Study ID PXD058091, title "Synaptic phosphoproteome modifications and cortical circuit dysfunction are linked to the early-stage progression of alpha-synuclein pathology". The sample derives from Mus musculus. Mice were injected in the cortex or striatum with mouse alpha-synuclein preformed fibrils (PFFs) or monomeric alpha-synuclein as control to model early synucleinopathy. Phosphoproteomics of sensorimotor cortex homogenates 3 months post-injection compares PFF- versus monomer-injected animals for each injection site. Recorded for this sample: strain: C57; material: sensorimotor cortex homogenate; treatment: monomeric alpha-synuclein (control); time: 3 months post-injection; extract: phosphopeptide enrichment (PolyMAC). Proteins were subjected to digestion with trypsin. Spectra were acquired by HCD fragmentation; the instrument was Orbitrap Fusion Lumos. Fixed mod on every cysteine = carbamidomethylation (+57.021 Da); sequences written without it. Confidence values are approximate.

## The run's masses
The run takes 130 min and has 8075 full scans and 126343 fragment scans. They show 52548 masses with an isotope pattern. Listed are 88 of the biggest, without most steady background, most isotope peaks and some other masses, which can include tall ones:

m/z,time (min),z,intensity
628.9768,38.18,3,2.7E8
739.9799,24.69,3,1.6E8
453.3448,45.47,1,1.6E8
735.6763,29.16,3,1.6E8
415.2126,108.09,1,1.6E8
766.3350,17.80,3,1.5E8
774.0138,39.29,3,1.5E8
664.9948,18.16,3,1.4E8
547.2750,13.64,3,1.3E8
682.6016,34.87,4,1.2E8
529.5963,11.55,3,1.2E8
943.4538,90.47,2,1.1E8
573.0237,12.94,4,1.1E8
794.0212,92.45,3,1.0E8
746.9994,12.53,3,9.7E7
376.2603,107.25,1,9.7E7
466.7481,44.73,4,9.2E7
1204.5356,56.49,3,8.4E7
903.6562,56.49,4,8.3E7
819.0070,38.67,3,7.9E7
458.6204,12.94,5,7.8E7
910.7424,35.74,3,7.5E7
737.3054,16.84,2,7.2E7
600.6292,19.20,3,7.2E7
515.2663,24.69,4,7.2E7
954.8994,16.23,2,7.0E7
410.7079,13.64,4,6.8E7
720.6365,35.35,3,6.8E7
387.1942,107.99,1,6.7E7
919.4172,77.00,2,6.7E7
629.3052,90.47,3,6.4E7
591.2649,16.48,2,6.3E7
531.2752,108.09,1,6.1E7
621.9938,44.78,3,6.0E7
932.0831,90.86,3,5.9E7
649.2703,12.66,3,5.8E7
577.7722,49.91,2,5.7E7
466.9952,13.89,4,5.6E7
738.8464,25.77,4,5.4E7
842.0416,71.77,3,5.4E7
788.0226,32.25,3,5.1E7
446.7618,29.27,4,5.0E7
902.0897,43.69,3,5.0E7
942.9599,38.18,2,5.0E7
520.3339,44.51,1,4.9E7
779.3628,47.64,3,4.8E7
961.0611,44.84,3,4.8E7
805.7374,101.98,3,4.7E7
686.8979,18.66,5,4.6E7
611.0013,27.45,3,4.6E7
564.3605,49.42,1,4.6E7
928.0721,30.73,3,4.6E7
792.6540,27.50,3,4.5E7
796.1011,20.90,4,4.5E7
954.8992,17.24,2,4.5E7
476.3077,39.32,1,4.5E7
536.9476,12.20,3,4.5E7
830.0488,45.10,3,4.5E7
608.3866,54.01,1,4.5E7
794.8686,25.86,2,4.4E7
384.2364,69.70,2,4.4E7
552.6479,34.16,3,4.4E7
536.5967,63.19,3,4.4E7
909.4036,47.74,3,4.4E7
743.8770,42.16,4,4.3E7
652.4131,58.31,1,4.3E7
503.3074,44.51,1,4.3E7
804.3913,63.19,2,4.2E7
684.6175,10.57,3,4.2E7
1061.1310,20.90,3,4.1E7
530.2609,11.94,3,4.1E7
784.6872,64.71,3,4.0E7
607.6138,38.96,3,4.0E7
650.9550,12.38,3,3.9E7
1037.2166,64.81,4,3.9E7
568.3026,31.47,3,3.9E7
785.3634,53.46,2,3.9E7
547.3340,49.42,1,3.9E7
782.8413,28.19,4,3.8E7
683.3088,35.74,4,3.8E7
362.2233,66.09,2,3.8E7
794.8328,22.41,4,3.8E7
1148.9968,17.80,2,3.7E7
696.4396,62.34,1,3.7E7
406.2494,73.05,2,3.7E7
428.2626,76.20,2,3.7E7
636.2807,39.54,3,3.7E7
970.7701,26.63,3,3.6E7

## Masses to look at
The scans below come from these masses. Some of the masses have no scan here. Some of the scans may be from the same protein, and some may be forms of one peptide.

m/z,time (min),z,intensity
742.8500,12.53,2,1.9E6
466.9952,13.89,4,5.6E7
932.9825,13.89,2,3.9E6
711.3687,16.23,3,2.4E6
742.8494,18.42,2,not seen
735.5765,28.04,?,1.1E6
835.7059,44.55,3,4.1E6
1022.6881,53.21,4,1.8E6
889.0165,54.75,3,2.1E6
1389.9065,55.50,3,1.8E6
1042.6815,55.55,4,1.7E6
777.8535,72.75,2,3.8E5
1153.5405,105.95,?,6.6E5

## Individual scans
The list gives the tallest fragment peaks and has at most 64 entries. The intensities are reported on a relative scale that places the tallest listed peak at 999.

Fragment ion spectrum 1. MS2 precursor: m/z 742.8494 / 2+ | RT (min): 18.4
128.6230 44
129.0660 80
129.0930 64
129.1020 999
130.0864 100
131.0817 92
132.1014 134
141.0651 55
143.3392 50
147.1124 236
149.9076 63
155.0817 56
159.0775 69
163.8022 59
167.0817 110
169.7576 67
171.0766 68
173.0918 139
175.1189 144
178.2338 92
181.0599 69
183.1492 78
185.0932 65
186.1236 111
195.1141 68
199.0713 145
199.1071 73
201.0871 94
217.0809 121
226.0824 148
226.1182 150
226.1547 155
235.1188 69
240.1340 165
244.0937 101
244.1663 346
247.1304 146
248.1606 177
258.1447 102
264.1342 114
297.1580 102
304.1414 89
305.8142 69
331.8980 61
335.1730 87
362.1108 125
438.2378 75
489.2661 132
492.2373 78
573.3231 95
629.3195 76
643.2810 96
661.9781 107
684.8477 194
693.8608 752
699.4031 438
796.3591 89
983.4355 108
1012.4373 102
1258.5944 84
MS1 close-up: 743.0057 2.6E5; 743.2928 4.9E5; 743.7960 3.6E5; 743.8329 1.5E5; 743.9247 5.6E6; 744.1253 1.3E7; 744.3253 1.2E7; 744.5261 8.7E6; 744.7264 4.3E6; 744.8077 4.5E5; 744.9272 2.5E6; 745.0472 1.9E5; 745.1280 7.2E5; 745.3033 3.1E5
Shortlist:
1. KESKEET(ph)PEVTK | 90%
2. KES(ph)KEETPEVTK | 10%
Annotated peaks (first sequence):
128.6230 44 unassigned
129.0660 80 unassigned
129.0930 64 unassigned
129.1020 999 y1-H2O
130.0864 100 y1-NH3
131.0817 92 unassigned
132.1014 134 unassigned
141.0651 55 unassigned
143.3392 50 unassigned
147.1124 236 y1
149.9076 63 unassigned
155.0817 56 unassigned
159.0775 69 unassigned
163.8022 59 unassigned
167.0817 110 unassigned
169.7576 67 unassigned
171.0766 68 unassigned
173.0918 139 unassigned
175.1189 144 unassigned
178.2338 92 unassigned
181.0599 69 unassigned
183.1492 78 unassigned
185.0932 65 unassigned
186.1236 111 unassigned
195.1141 68 unassigned
199.0713 145 unassigned
199.1071 73 unassigned
201.0871 94 unassigned
217.0809 121 unassigned
226.0824 148 unassigned
226.1182 150 unassigned
226.1547 155 unassigned
235.1188 69 unassigned
240.1340 165 b2-H2O
244.0937 101 unassigned
244.1663 346 unassigned
247.1304 146 unassigned
248.1606 177 y2
258.1447 102 b2
264.1342 114 unassigned
297.1580 102 unassigned
304.1414 89 unassigned
305.8142 69 unassigned
331.8980 61 unassigned
335.1730 87 unassigned
362.1108 125 unassigned
438.2378 75 unassigned
489.2661 132 unassigned
492.2373 78 unassigned
573.3231 95 y5
629.3195 76 unassigned
643.2810 96 unassigned
661.9781 107 unassigned
684.8477 194 unassigned
693.8608 752 precursor-H3PO4^2+
699.4031 438 unassigned
796.3591 89 unassigned
983.4355 108 unassigned
1012.4373 102 unassigned
1258.5944 84 unassigned

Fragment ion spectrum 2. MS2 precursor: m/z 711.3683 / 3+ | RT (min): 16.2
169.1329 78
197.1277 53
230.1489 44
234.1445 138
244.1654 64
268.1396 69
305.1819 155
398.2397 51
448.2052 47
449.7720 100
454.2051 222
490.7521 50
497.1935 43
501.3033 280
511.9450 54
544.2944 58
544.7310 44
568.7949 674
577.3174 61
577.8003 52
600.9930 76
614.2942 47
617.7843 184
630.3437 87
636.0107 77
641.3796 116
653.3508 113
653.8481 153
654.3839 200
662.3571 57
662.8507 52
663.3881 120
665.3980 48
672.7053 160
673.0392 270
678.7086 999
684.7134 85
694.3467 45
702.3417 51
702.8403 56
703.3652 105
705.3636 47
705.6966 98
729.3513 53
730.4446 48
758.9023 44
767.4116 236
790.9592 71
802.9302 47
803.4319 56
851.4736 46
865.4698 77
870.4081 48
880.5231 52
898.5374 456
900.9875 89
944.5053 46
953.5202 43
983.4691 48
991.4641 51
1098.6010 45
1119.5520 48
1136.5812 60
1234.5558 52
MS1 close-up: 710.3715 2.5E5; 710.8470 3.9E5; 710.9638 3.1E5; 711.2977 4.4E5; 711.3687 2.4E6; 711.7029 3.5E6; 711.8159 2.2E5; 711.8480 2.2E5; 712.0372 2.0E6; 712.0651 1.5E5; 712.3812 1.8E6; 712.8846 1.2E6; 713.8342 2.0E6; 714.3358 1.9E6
Shortlist:
1. (pyro)-QRADSRES(ph)LKPATKPVASK | 60%
2. (pyro)-QRADS(ph)RESLKPATKPVASK | 40%
Annotated peaks (first sequence):
169.1329 78 int PV-CO
197.1277 53 int PV
230.1489 44 int TK
234.1445 138 y2
244.1654 64 unassigned
268.1396 69 b2
305.1819 155 y3
398.2397 51 int KPAT
448.2052 47 b8-H3PO4^2+
449.7720 100 y9^2+
454.2051 222 b4
490.7521 50 unassigned
497.1935 43 b8^2+
501.3033 280 y5
511.9450 54 unassigned
544.2944 58 unassigned
544.7310 44 b9-H2O^2+
568.7949 674 b10-H3PO4^2+
577.3174 61 unassigned
577.8003 52 unassigned
600.9930 76 unassigned
614.2942 47 unassigned
617.7843 184 b10^2+
630.3437 87 unassigned
636.0107 77 unassigned
641.3796 116 unassigned
653.3508 113 unassigned
653.8481 153 unassigned
654.3839 200 unassigned
662.3571 57 unassigned
662.8507 52 unassigned
663.3881 120 unassigned
665.3980 48 unassigned
672.7053 160 unassigned
673.0392 270 unassigned
678.7086 999 precursor-H3PO4^3+
684.7134 85 unassigned
694.3467 45 unassigned
702.3417 51 unassigned
702.8403 56 unassigned
703.3652 105 b13-H3PO4^2+
705.3636 47 precursor-H2O^3+
705.6966 98 precursor-NH3^3+
729.3513 53 unassigned
730.4446 48 y7
758.9023 44 unassigned
767.4116 236 b14-H3PO4^2+
790.9592 71 y15-H3PO4^2+
802.9302 47 unassigned
803.4319 56 unassigned
851.4736 46 unassigned
865.4698 77 b16-H3PO4^2+
870.4081 48 unassigned
880.5231 52 y9-H2O
898.5374 456 y9
900.9875 89 b17-H3PO4^2+
944.5053 46 b18-H3PO4^2+
953.5202 43 unassigned
983.4691 48 unassigned
991.4641 51 unassigned
1098.6010 45 unassigned
1119.5520 48 unassigned
1136.5812 60 b10-H3PO4
1234.5558 52 b10

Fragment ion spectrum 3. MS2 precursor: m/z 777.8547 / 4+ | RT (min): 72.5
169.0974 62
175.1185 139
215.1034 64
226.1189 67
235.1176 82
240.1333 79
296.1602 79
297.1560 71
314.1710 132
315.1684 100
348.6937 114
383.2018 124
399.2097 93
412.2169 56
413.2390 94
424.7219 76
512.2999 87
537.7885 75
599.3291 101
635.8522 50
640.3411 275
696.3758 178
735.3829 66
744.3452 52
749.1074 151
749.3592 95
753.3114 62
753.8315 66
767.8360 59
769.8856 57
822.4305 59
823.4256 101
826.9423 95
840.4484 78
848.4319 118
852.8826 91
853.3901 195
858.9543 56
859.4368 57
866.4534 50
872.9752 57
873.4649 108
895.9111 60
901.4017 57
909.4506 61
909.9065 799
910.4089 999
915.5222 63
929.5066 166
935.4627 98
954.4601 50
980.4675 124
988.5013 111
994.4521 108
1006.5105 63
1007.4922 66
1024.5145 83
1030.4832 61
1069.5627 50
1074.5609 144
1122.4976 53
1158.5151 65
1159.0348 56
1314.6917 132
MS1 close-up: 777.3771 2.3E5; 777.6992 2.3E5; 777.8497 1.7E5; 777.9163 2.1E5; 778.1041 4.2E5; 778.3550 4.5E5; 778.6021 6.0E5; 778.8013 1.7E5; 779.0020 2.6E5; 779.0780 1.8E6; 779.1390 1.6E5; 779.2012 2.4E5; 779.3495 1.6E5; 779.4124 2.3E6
Shortlist:
1. ATVVVEATEPEPS(ph)GSIGNPAASTS(ph)PSLSHR | 25%
2. ATVVVEATEPEPSGS(ph)IGNPAASTS(ph)PSLSHR | 25%
3. AT(ph)VVVEATEPEPSGSIGNPAASTS(ph)PSLSHR | 25%
4. ATVVVEAT(ph)EPEPSGSIGNPAASTS(ph)PSLSHR | 15%
5. anything else | 10%
Annotated peaks (first sequence):
169.0974 62 unassigned
175.1185 139 y1
215.1034 64 unassigned
226.1189 67 unassigned
235.1176 82 unassigned
240.1333 79 unassigned
296.1602 79 unassigned
297.1560 71 unassigned
314.1710 132 unassigned
315.1684 100 unassigned
348.6937 114 y6^2+
383.2018 124 y7-H3PO4^2+
399.2097 93 y3
412.2169 56 unassigned
413.2390 94 unassigned
424.7219 76 unassigned
512.2999 87 y4
537.7885 75 unassigned
599.3291 101 b6
635.8522 50 unassigned
640.3411 275 unassigned
696.3758 178 y6
735.3829 66 unassigned
744.3452 52 unassigned
749.1074 151 unassigned
749.3592 95 unassigned
753.3114 62 unassigned
753.8315 66 unassigned
767.8360 59 unassigned
769.8856 57 unassigned
822.4305 59 unassigned
823.4256 101 unassigned
826.9423 95 unassigned
840.4484 78 unassigned
848.4319 118 unassigned
852.8826 91 unassigned
853.3901 195 unassigned
858.9543 56 unassigned
859.4368 57 unassigned
866.4534 50 y8-H3PO4
872.9752 57 unassigned
873.4649 108 unassigned
895.9111 60 unassigned
901.4017 57 unassigned
909.4506 61 unassigned
909.9065 799 unassigned
910.4089 999 unassigned
915.5222 63 unassigned
929.5066 166 unassigned
935.4627 98 unassigned
954.4601 50 unassigned
980.4675 124 unassigned
988.5013 111 unassigned
994.4521 108 unassigned
1006.5105 63 unassigned
1007.4922 66 unassigned
1024.5145 83 y10-H3PO4
1030.4832 61 unassigned
1069.5627 50 unassigned
1074.5609 144 unassigned
1122.4976 53 y10
1158.5151 65 unassigned
1159.0348 56 unassigned
1314.6917 132 unassigned

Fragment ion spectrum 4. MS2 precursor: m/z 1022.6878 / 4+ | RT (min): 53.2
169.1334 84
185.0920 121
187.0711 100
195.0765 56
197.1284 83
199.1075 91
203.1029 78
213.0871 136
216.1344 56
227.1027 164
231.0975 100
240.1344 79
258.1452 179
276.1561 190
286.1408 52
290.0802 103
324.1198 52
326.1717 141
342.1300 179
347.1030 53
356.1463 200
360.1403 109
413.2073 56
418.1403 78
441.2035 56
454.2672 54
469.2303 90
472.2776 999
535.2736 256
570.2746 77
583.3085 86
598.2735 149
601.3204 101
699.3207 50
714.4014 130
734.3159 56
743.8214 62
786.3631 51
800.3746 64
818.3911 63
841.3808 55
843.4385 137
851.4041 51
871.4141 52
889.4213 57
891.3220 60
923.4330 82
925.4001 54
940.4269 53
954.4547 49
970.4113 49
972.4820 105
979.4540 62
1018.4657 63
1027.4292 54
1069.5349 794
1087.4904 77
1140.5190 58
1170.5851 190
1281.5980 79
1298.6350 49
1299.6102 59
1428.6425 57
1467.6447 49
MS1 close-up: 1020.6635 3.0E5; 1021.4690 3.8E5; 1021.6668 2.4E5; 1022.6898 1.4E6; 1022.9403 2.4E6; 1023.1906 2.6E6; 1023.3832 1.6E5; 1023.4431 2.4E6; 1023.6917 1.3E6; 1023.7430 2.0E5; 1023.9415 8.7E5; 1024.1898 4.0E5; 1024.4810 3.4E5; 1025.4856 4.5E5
Shortlist:
1. ETEVSKGSAES(ph)PDEGITTTEGEGECEQTPEELEPVEK | 75%
2. ETEVSKGSAESPDEGIT(ph)TTEGEGECEQTPEELEPVEK | 5%
3. anything else | 20%
Annotated peaks (first sequence):
169.1334 84 int PV-CO
185.0920 121 unassigned
187.0711 100 int EG
195.0765 56 unassigned
197.1284 83 int PV
199.1075 91 int TP
203.1029 78 a2
213.0871 136 b2-H2O
216.1344 56 int SK
227.1027 164 int PE
231.0975 100 b2
240.1344 79 unassigned
258.1452 179 y2-H2O
276.1561 190 y2
286.1408 52 unassigned
290.0802 103 int EC
324.1198 52 unassigned
326.1717 141 int EPV
342.1300 179 b3-H2O
347.1030 53 int GEC
356.1463 200 int PEE
360.1403 109 b3
413.2073 56 unassigned
418.1403 78 int CEQ
441.2035 56 b4-H2O
454.2672 54 y4-H2O
469.2303 90 int PEEL
472.2776 999 y4
535.2736 256 y9^2+
570.2746 77 unassigned
583.3085 86 y5-H2O
598.2735 149 int PEELE
601.3204 101 y5
699.3207 50 unassigned
714.4014 130 y6
734.3159 56 unassigned
743.8214 62 unassigned
786.3631 51 unassigned
800.3746 64 b8-H2O
818.3911 63 b8
841.3808 55 unassigned
843.4385 137 y7
851.4041 51 unassigned
871.4141 52 b9-H2O
889.4213 57 b9
891.3220 60 unassigned
923.4330 82 unassigned
925.4001 54 unassigned
940.4269 53 unassigned
954.4547 49 unassigned
970.4113 49 unassigned
972.4820 105 y8
979.4540 62 unassigned
1018.4657 63 b10
1027.4292 54 unassigned
1069.5349 794 y9
1087.4904 77 b11-H3PO4
1140.5190 58 unassigned
1170.5851 190 y10
1281.5980 79 y23^2+
1298.6350 49 y11
1299.6102 59 unassigned
1428.6425 57 unassigned
1467.6447 49 unassigned

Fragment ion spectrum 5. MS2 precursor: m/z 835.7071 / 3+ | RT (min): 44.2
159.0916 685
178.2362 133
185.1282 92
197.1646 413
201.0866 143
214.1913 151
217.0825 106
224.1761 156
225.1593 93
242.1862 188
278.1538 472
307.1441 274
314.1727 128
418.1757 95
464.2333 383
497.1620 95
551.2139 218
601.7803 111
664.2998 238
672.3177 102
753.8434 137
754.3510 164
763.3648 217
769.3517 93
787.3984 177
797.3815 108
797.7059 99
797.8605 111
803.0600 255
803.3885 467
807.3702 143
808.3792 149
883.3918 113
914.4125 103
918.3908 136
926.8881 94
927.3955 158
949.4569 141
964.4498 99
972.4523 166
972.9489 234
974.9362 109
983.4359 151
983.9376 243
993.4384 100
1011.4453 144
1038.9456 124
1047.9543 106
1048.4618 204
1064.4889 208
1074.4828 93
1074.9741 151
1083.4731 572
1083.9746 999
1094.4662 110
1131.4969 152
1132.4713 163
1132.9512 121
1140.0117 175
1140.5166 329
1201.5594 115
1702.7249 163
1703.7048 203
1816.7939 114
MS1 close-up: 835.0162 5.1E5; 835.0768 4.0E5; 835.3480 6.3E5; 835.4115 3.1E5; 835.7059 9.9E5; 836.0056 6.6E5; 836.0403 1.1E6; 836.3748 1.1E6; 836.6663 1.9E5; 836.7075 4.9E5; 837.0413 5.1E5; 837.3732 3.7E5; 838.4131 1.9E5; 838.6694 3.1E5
Shortlist:
1. KIAELEEERSQGS(ph)TSNSDWMK | 60%
2. KIAELEEERS(ph)QGSTSNSDWMK | 15%
3. KIAELEEERSQGSTS(ph)NSDWMK | 10%
4. KIAELEEERSQGST(ph)SNSDWMK | 5%
Annotated peaks (first sequence):
159.0916 685 imm. W
178.2362 133 unassigned
185.1282 92 unassigned
197.1646 413 unassigned
201.0866 143 unassigned
214.1913 151 a2
217.0825 106 unassigned
224.1761 156 b2-H2O
225.1593 93 b2-NH3
242.1862 188 b2
278.1538 472 y2
307.1441 274 unassigned
314.1727 128 int IAE
418.1757 95 unassigned
464.2333 383 y3
497.1620 95 unassigned
551.2139 218 unassigned
601.7803 111 unassigned
664.2998 238 unassigned
672.3177 102 unassigned
753.8434 137 unassigned
754.3510 164 unassigned
763.3648 217 unassigned
769.3517 93 b13^2+
787.3984 177 unassigned
797.3815 108 unassigned
797.7059 99 unassigned
797.8605 111 y14-H3PO4^2+
803.0600 255 unassigned
803.3885 467 unassigned
807.3702 143 unassigned
808.3792 149 unassigned
883.3918 113 unassigned
914.4125 103 unassigned
918.3908 136 unassigned
926.8881 94 y16-H3PO4^2+
927.3955 158 y16-H3PO4^2+ isotope
949.4569 141 unassigned
964.4498 99 unassigned
972.4523 166 b18-H3PO4^2+
972.9489 234 b18-H3PO4^2+ isotope
974.9362 109 unassigned
983.4359 151 y17-H3PO4^2+
983.9376 243 y17-H3PO4^2+ isotope
993.4384 100 unassigned
1011.4453 144 unassigned
1038.9456 124 unassigned
1047.9543 106 y18-H3PO4^2+
1048.4618 204 y18-H3PO4^2+ isotope
1064.4889 208 unassigned
1074.4828 93 unassigned
1074.9741 151 unassigned
1083.4731 572 y19-H3PO4^2+
1083.9746 999 y19-H3PO4^2+ isotope
1094.4662 110 y10-H3PO4
1131.4969 152 unassigned
1132.4713 163 y19^2+
1132.9512 121 unassigned
1140.0117 175 y20-H3PO4^2+
1140.5166 329 y20-H3PO4^2+ isotope
1201.5594 115 unassigned
1702.7249 163 unassigned
1703.7048 203 unassigned
1816.7939 114 unassigned

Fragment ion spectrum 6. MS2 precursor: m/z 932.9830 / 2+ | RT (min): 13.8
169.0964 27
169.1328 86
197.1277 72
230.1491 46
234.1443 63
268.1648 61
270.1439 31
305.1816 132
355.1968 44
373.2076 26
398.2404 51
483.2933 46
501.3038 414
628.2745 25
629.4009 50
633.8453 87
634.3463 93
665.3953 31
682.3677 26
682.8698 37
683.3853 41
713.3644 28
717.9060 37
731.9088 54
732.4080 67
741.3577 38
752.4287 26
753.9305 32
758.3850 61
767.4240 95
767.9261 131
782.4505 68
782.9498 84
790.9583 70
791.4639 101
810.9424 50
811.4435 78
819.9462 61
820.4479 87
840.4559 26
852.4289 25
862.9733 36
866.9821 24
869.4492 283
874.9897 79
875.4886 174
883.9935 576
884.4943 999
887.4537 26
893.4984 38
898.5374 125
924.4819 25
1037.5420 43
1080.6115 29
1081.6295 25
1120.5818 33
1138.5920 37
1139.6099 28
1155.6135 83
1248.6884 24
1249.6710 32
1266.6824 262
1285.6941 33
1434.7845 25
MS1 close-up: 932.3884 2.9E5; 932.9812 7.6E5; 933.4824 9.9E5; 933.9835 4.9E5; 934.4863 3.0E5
Shortlist:
1. ADSRES(ph)LKPATKPVASK | 55%
2. ADS(ph)RESLKPATKPVASK | 40%
Annotated peaks (first sequence):
169.0964 27 int PA
169.1328 86 int PV-CO
197.1277 72 int PV
230.1491 46 int TK
234.1443 63 y2
268.1648 61 int PVA
270.1439 31 int PAT
305.1816 132 y3
355.1968 44 int PVAS
373.2076 26 unassigned
398.2404 51 int KPAT
483.2933 46 y5-H2O
501.3038 414 y5
628.2745 25 b6-H3PO4
629.4009 50 y6
633.8453 87 b12-H3PO4^2+
634.3463 93 b12-H3PO4^2+ isotope
665.3953 31 unassigned
682.3677 26 b13-H3PO4^2+
682.8698 37 b13-H3PO4^2+ isotope
683.3853 41 unassigned
713.3644 28 unassigned
717.9060 37 unassigned
731.9088 54 b14-H3PO4^2+
732.4080 67 b14-H3PO4^2+ isotope
741.3577 38 b7-H3PO4
752.4287 26 unassigned
753.9305 32 unassigned
758.3850 61 unassigned
767.4240 95 b15-H3PO4^2+
767.9261 131 b15-H3PO4^2+ isotope
782.4505 68 unassigned
782.9498 84 unassigned
790.9583 70 y15-H3PO4^2+
791.4639 101 y15-H3PO4^2+ isotope
810.9424 50 b16-H3PO4^2+
811.4435 78 b16-H3PO4^2+ isotope
819.9462 61 unassigned
820.4479 87 unassigned
840.4559 26 unassigned
852.4289 25 unassigned
862.9733 36 unassigned
866.9821 24 unassigned
869.4492 283 b8-H3PO4
874.9897 79 unassigned
875.4886 174 unassigned
883.9935 576 precursor-H3PO4^2+
884.4943 999 precursor-H3PO4^2+ isotope
887.4537 26 unassigned
893.4984 38 unassigned
898.5374 125 y9
924.4819 25 precursor-NH3^2+
1037.5420 43 b10-H3PO4
1080.6115 29 unassigned
1081.6295 25 unassigned
1120.5818 33 unassigned
1138.5920 37 b11-H3PO4
1139.6099 28 unassigned
1155.6135 83 unassigned
1248.6884 24 unassigned
1249.6710 32 unassigned
1266.6824 262 b12-H3PO4
1285.6941 33 unassigned
1434.7845 25 unassigned

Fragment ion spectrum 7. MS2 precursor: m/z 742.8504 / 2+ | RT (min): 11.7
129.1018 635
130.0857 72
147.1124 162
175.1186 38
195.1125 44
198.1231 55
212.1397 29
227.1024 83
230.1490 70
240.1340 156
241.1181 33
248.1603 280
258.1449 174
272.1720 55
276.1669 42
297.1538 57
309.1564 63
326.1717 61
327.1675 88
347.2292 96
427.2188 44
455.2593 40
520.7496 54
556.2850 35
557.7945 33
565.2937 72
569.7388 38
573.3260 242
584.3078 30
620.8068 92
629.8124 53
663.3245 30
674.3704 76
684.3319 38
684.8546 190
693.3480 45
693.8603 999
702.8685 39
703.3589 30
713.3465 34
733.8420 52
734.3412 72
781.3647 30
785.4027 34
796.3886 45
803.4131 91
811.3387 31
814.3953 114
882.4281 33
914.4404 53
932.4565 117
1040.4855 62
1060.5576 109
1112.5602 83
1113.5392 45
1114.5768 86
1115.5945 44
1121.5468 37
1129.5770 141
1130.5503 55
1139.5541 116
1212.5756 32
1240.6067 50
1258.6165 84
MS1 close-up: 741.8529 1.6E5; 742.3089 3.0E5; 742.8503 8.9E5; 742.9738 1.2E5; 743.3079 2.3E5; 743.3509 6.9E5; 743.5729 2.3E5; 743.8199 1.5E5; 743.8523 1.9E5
Same precursor as scan 1, but 7 min earlier. A modification may sit on another residue here, which would move the fragments between the two sites. The peaks in common include that scan's b2, y1, y2 and y5.
Shortlist:
1. KES(ph)KEETPEVTK | 99%
Annotated peaks:
129.1018 635 y1-H2O
130.0857 72 y1-NH3
147.1124 162 y1
175.1186 38 unassigned
195.1125 44 unassigned
198.1231 55 unassigned
212.1397 29 unassigned
227.1024 83 int PE
230.1490 70 a2
240.1340 156 b2-H2O
241.1181 33 b2-NH3
248.1603 280 y2
258.1449 174 b2
272.1720 55 unassigned
276.1669 42 unassigned
297.1538 57 unassigned
309.1564 63 unassigned
326.1717 61 int PEV
327.1675 88 b3-H3PO4
347.2292 96 y3
427.2188 44 int TPEV
455.2593 40 b4-H3PO4
520.7496 54 b9-H3PO4^2+
556.2850 35 unassigned
557.7945 33 unassigned
565.2937 72 y10-H3PO4^2+
569.7388 38 b9^2+
573.3260 242 y5
584.3078 30 b5-H3PO4
620.8068 92 b11-H3PO4^2+
629.8124 53 y11-H3PO4^2+
663.3245 30 unassigned
674.3704 76 y6
684.3319 38 unassigned
684.8546 190 unassigned
693.3480 45 unassigned
693.8603 999 precursor-H3PO4^2+
702.8685 39 unassigned
703.3589 30 unassigned
713.3465 34 b6-H3PO4
733.8420 52 precursor-H2O^2+
734.3412 72 precursor-NH3^2+
781.3647 30 unassigned
785.4027 34 y7-H2O
796.3886 45 unassigned
803.4131 91 y7
811.3387 31 unassigned
814.3953 114 b7-H3PO4
882.4281 33 unassigned
914.4404 53 y8-H2O
932.4565 117 y8
1040.4855 62 b9-H3PO4
1060.5576 109 y9
1112.5602 83 unassigned
1113.5392 45 unassigned
1114.5768 86 unassigned
1115.5945 44 unassigned
1121.5468 37 unassigned
1129.5770 141 y10-H3PO4
1130.5503 55 unassigned
1139.5541 116 b10-H3PO4
1212.5756 32 unassigned
1240.6067 50 b11-H3PO4
1258.6165 84 y11-H3PO4

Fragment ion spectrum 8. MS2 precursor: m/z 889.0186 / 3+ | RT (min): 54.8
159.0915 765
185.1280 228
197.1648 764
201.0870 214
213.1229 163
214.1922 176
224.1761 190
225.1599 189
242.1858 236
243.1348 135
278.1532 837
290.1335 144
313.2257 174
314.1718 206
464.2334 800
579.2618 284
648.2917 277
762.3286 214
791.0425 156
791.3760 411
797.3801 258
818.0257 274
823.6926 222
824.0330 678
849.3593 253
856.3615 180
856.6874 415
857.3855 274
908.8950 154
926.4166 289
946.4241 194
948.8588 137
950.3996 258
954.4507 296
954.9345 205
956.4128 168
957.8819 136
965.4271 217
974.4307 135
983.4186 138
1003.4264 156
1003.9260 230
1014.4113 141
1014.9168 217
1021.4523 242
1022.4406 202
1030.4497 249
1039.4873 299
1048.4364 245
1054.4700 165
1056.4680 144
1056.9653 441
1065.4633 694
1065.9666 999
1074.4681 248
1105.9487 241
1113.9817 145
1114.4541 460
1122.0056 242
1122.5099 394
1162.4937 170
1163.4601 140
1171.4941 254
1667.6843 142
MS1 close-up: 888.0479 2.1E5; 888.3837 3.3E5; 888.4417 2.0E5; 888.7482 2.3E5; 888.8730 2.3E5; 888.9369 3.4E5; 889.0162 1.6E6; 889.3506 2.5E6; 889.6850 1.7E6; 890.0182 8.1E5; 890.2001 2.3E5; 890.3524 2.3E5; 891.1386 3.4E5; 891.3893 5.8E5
Shortlist:
1. KIAELEEERS(ph)QGS(ph)TSNS(ph)DWMK | 70%
2. KIAELEEERSQGS(ph)T(ph)SNS(ph)DWMK | 5%
3. anything else | 25%
Annotated peaks (first sequence):
159.0915 765 imm. W
185.1280 228 unassigned
197.1648 764 unassigned
201.0870 214 unassigned
213.1229 163 b4-NH3^2+
214.1922 176 a2
224.1761 190 b2-H2O
225.1599 189 b2-NH3
242.1858 236 b2
243.1348 135 unassigned
278.1532 837 y2
290.1335 144 y4^2+
313.2257 174 b3
314.1718 206 int IAE
464.2334 800 y3
579.2618 284 y4
648.2917 277 unassigned
762.3286 214 y6-H3PO4
791.0425 156 unassigned
791.3760 411 unassigned
797.3801 258 unassigned
818.0257 274 unassigned
823.6926 222 unassigned
824.0330 678 unassigned
849.3593 253 y7-H3PO4
856.3615 180 precursor-H3PO4^3+
856.6874 415 unassigned
857.3855 274 unassigned
908.8950 154 unassigned
926.4166 289 unassigned
946.4241 194 unassigned
948.8588 137 unassigned
950.3996 258 y8-H3PO4
954.4507 296 unassigned
954.9345 205 unassigned
956.4128 168 unassigned
957.8819 136 unassigned
965.4271 217 unassigned
974.4307 135 unassigned
983.4186 138 unassigned
1003.4264 156 unassigned
1003.9260 230 unassigned
1014.4113 141 unassigned
1014.9168 217 unassigned
1021.4523 242 unassigned
1022.4406 202 unassigned
1030.4497 249 unassigned
1039.4873 299 unassigned
1048.4364 245 unassigned
1054.4700 165 unassigned
1056.4680 144 unassigned
1056.9653 441 unassigned
1065.4633 694 unassigned
1065.9666 999 unassigned
1074.4681 248 unassigned
1105.9487 241 unassigned
1113.9817 145 unassigned
1114.4541 460 unassigned
1122.0056 242 unassigned
1122.5099 394 unassigned
1162.4937 170 unassigned
1163.4601 140 unassigned
1171.4941 254 unassigned
1667.6843 142 unassigned

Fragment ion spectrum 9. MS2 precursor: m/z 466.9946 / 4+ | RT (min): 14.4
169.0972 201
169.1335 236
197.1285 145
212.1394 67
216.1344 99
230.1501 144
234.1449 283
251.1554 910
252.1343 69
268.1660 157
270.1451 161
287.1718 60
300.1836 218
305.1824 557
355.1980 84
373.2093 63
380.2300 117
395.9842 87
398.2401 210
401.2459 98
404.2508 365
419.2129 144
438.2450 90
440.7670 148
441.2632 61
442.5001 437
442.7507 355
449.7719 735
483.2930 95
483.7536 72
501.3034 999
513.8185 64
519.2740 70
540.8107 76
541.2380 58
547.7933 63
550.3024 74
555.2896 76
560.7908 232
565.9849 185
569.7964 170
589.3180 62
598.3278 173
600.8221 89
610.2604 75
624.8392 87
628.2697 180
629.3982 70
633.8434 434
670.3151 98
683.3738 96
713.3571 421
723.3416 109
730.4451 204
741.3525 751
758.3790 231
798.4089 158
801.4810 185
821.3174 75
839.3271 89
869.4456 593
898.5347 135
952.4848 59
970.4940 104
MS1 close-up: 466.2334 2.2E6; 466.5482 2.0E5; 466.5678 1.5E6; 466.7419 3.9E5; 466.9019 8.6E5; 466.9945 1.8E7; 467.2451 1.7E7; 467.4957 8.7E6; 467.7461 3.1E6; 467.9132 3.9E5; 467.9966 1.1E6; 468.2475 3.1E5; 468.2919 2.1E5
Shortlist:
1. ADS(ph)RESLKPATKPVASK | 80%
2. ADSRES(ph)LKPATKPVASK | 15%
Annotated peaks (first sequence):
169.0972 201 int PA
169.1335 236 int PV-CO
197.1285 145 int PV
212.1394 67 int TK-H2O
216.1344 99 y2-H2O
230.1501 144 int TK
234.1449 283 y2
251.1554 910 y5^2+
252.1343 69 int PAT-H2O
268.1660 157 int PVA
270.1451 161 int PAT
287.1718 60 y3-H2O
300.1836 218 y9^3+
305.1824 557 y3
355.1980 84 int PVAS
373.2093 63 unassigned
380.2300 117 unassigned
395.9842 87 unassigned
398.2401 210 int KPAT
401.2459 98 y8^2+
404.2508 365 y4
419.2129 144 unassigned
438.2450 90 unassigned
440.7670 148 y9-H2O^2+
441.2632 61 y9-NH3^2+
442.5001 437 precursor-H3PO4^4+
442.7507 355 precursor-H3PO4^4+ isotope
449.7719 735 y9^2+
483.2930 95 y5-H2O
483.7536 72 b9-H3PO4^2+
501.3034 999 y5
513.8185 64 y10^2+
519.2740 70 b10-H3PO4^2+
540.8107 76 unassigned
541.2380 58 b5-H3PO4
547.7933 63 unassigned
550.3024 74 unassigned
555.2896 76 unassigned
560.7908 232 unassigned
565.9849 185 unassigned
569.7964 170 b11-H3PO4^2+
589.3180 62 unassigned
598.3278 173 unassigned
600.8221 89 unassigned
610.2604 75 unassigned
624.8392 87 unassigned
628.2697 180 b6-H3PO4
629.3982 70 y6
633.8434 434 b12-H3PO4^2+
670.3151 98 unassigned
683.3738 96 unassigned
713.3571 421 unassigned
723.3416 109 unassigned
730.4451 204 y7
741.3525 751 b7-H3PO4
758.3790 231 unassigned
798.4089 158 unassigned
801.4810 185 y8
821.3174 75 b7-H2O
839.3271 89 b7
869.4456 593 b8-H3PO4
898.5347 135 y9
952.4848 59 unassigned
970.4940 104 unassigned

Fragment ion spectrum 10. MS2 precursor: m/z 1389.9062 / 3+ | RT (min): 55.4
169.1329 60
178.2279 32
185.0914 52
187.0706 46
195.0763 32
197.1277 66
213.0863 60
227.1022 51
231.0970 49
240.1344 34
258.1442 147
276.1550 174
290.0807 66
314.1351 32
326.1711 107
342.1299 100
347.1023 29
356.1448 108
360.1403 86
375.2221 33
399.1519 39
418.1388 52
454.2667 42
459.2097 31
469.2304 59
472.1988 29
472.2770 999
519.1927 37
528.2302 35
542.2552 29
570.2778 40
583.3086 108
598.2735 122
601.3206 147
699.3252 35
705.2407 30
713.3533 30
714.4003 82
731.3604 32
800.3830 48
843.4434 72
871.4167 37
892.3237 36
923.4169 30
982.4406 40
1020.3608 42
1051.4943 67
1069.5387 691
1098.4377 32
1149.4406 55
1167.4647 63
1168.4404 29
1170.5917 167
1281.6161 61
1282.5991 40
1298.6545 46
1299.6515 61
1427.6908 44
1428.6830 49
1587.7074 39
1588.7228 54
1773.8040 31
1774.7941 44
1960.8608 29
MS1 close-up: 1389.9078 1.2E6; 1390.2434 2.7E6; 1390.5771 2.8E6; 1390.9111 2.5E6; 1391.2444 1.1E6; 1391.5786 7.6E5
Shortlist:
1. ETEVSKGS(ph)AES(ph)PDEGITTTEGEGECEQTPEELEPVEK | 65%
2. ETEVS(ph)KGSAES(ph)PDEGITTTEGEGECEQTPEELEPVEK | 10%
3. ETEVSKGS(ph)AESPDEGITTT(ph)EGEGECEQTPEELEPVEK | 5%
4. ETEVSKGS(ph)AESPDEGIT(ph)TTEGEGECEQTPEELEPVEK | 5%
Annotated peaks (first sequence):
169.1329 60 int PV-CO
178.2279 32 unassigned
185.0914 52 unassigned
187.0706 46 int EG
195.0763 32 unassigned
197.1277 66 int PV
213.0863 60 b2-H2O
227.1022 51 int PE
231.0970 49 b2
240.1344 34 unassigned
258.1442 147 y2-H2O
276.1550 174 y2
290.0807 66 int EC
314.1351 32 unassigned
326.1711 107 int EPV
342.1299 100 b3-H2O
347.1023 29 int GEC
356.1448 108 int PEE
360.1403 86 b3
375.2221 33 y3
399.1519 39 int PDEG
418.1388 52 int CEQ
454.2667 42 y4-H2O
459.2097 31 b4
469.2304 59 int PEEL
472.1988 29 unassigned
472.2770 999 y4
519.1927 37 unassigned
528.2302 35 b5-H2O
542.2552 29 unassigned
570.2778 40 unassigned
583.3086 108 y5-H2O
598.2735 122 int PEELE
601.3206 147 y5
699.3252 35 unassigned
705.2407 30 unassigned
713.3533 30 b7-H2O
714.4003 82 y6
731.3604 32 b7
800.3830 48 b8-H3PO4
843.4434 72 y7
871.4167 37 b9-H3PO4
892.3237 36 unassigned
923.4169 30 unassigned
982.4406 40 unassigned
1020.3608 42 unassigned
1051.4943 67 unassigned
1069.5387 691 y9
1098.4377 32 b10
1149.4406 55 unassigned
1167.4647 63 b11-H3PO4
1168.4404 29 unassigned
1170.5917 167 y10
1281.6161 61 y11-NH3
1282.5991 40 unassigned
1298.6545 46 y11
1299.6515 61 y11 isotope
1427.6908 44 y12
1428.6830 49 y12 isotope
1587.7074 39 y13
1588.7228 54 y13 isotope
1773.8040 31 y15
1774.7941 44 y15 isotope
1960.8608 29 unassigned

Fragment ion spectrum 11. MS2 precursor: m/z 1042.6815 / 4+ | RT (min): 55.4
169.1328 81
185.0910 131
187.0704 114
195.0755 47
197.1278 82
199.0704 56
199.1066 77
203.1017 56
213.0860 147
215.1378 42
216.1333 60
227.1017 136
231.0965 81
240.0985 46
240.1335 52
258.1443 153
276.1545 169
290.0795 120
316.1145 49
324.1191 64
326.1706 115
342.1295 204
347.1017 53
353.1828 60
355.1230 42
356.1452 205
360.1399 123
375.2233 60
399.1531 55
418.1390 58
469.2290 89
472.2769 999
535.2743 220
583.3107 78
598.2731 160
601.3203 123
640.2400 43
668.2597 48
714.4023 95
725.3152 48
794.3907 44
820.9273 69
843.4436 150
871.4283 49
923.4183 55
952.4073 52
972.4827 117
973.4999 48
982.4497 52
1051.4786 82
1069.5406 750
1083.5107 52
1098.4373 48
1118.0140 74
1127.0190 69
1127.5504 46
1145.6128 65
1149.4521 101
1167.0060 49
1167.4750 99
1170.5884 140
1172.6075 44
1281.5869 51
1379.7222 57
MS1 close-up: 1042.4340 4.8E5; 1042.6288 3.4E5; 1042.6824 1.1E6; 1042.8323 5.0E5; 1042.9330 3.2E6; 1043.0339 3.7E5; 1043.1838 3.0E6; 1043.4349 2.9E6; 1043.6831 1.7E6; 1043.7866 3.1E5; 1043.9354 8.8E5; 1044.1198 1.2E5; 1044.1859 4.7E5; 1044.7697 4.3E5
Shortlist:
1. ETEVSKGS(ph)AES(ph)PDEGITTTEGEGECEQTPEELEPVEK | 50%
2. ETEVS(ph)KGSAES(ph)PDEGITTTEGEGECEQTPEELEPVEK | 25%
3. anything else | 25%
Annotated peaks (first sequence):
169.1328 81 int PV-CO
185.0910 131 unassigned
187.0704 114 int EG
195.0755 47 unassigned
197.1278 82 int PV
199.0704 56 unassigned
199.1066 77 int TP
203.1017 56 a2
213.0860 147 b2-H2O
215.1378 42 int IT
216.1333 60 int SK
227.1017 136 int PE
231.0965 81 b2
240.0985 46 unassigned
240.1335 52 unassigned
258.1443 153 y2-H2O
276.1545 169 y2
290.0795 120 int EC
316.1145 49 int EGE
324.1191 64 unassigned
326.1706 115 int EPV
342.1295 204 b3-H2O
347.1017 53 int GEC
353.1828 60 unassigned
355.1230 42 unassigned
356.1452 205 int PEE
360.1399 123 b3
375.2233 60 y3
399.1531 55 int PDEG
418.1390 58 int CEQ
469.2290 89 int PEEL
472.2769 999 y4
535.2743 220 y9^2+
583.3107 78 y5-H2O
598.2731 160 int PEELE
601.3203 123 y5
640.2400 43 unassigned
668.2597 48 unassigned
714.4023 95 y6
725.3152 48 unassigned
794.3907 44 unassigned
820.9273 69 unassigned
843.4436 150 y7
871.4283 49 unassigned
923.4183 55 unassigned
952.4073 52 unassigned
972.4827 117 y8
973.4999 48 unassigned
982.4497 52 unassigned
1051.4786 82 unassigned
1069.5406 750 y9
1083.5107 52 unassigned
1098.4373 48 b10
1118.0140 74 unassigned
1127.0190 69 unassigned
1127.5504 46 unassigned
1145.6128 65 unassigned
1149.4521 101 unassigned
1167.0060 49 unassigned
1167.4750 99 unassigned
1170.5884 140 y10
1172.6075 44 unassigned
1281.5869 51 y23^2+
1379.7222 57 unassigned

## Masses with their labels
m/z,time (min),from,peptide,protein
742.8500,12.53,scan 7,KES(ph)KEETPEVTK,Map1b
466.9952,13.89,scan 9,ADS(ph)RESLKPATKPVASK (site uncertain),Map1b
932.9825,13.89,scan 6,ADSRES(ph)LKPATKPVASK (site uncertain),Map1b
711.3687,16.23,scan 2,(pyro)-QRADSRES(ph)LKPATKPVASK (site uncertain),Map1b
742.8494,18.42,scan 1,KESKEET(ph)PEVTK (site uncertain),Map1b
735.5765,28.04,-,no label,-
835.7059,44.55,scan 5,KIAELEEERSQGS(ph)TSNSDWMK (site uncertain),Map1b
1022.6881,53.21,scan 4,ETEVSKGSAES(ph)PDEGITTTEGEGECEQTPEELEPVEK (uncertain),"Map1b, if the peptide is right"
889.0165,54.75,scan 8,KIAELEEERS(ph)QGS(ph)TSNS(ph)DWMK (uncertain),"Map1b, if the peptide is right"
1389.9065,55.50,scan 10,ETEVSKGS(ph)AES(ph)PDEGITTTEGEGECEQTPEELEPVEK (site uncertain),Map1b
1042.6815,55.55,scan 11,ETEVSKGS(ph)AES(ph)PDEGITTTEGEGECEQTPEELEPVEK (only a guess),"Map1b, if the peptide is right"
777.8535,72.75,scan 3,ATVVVEATEPEPS(ph)GSIGNPAASTS(ph)PSLSHR (site uncertain),Map1b
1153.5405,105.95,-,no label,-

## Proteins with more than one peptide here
- Scans 1, 2, 3, 5, 6, 7, 9 and 10: 6 peptides of Microtubule-associated protein 1B (Map1b, P14873). These scans cover residues 2-31, 327-347, 537-555, 559-570 and 878-914 of its 2464 residues. Scans 4, 8 and 11 may belong here too.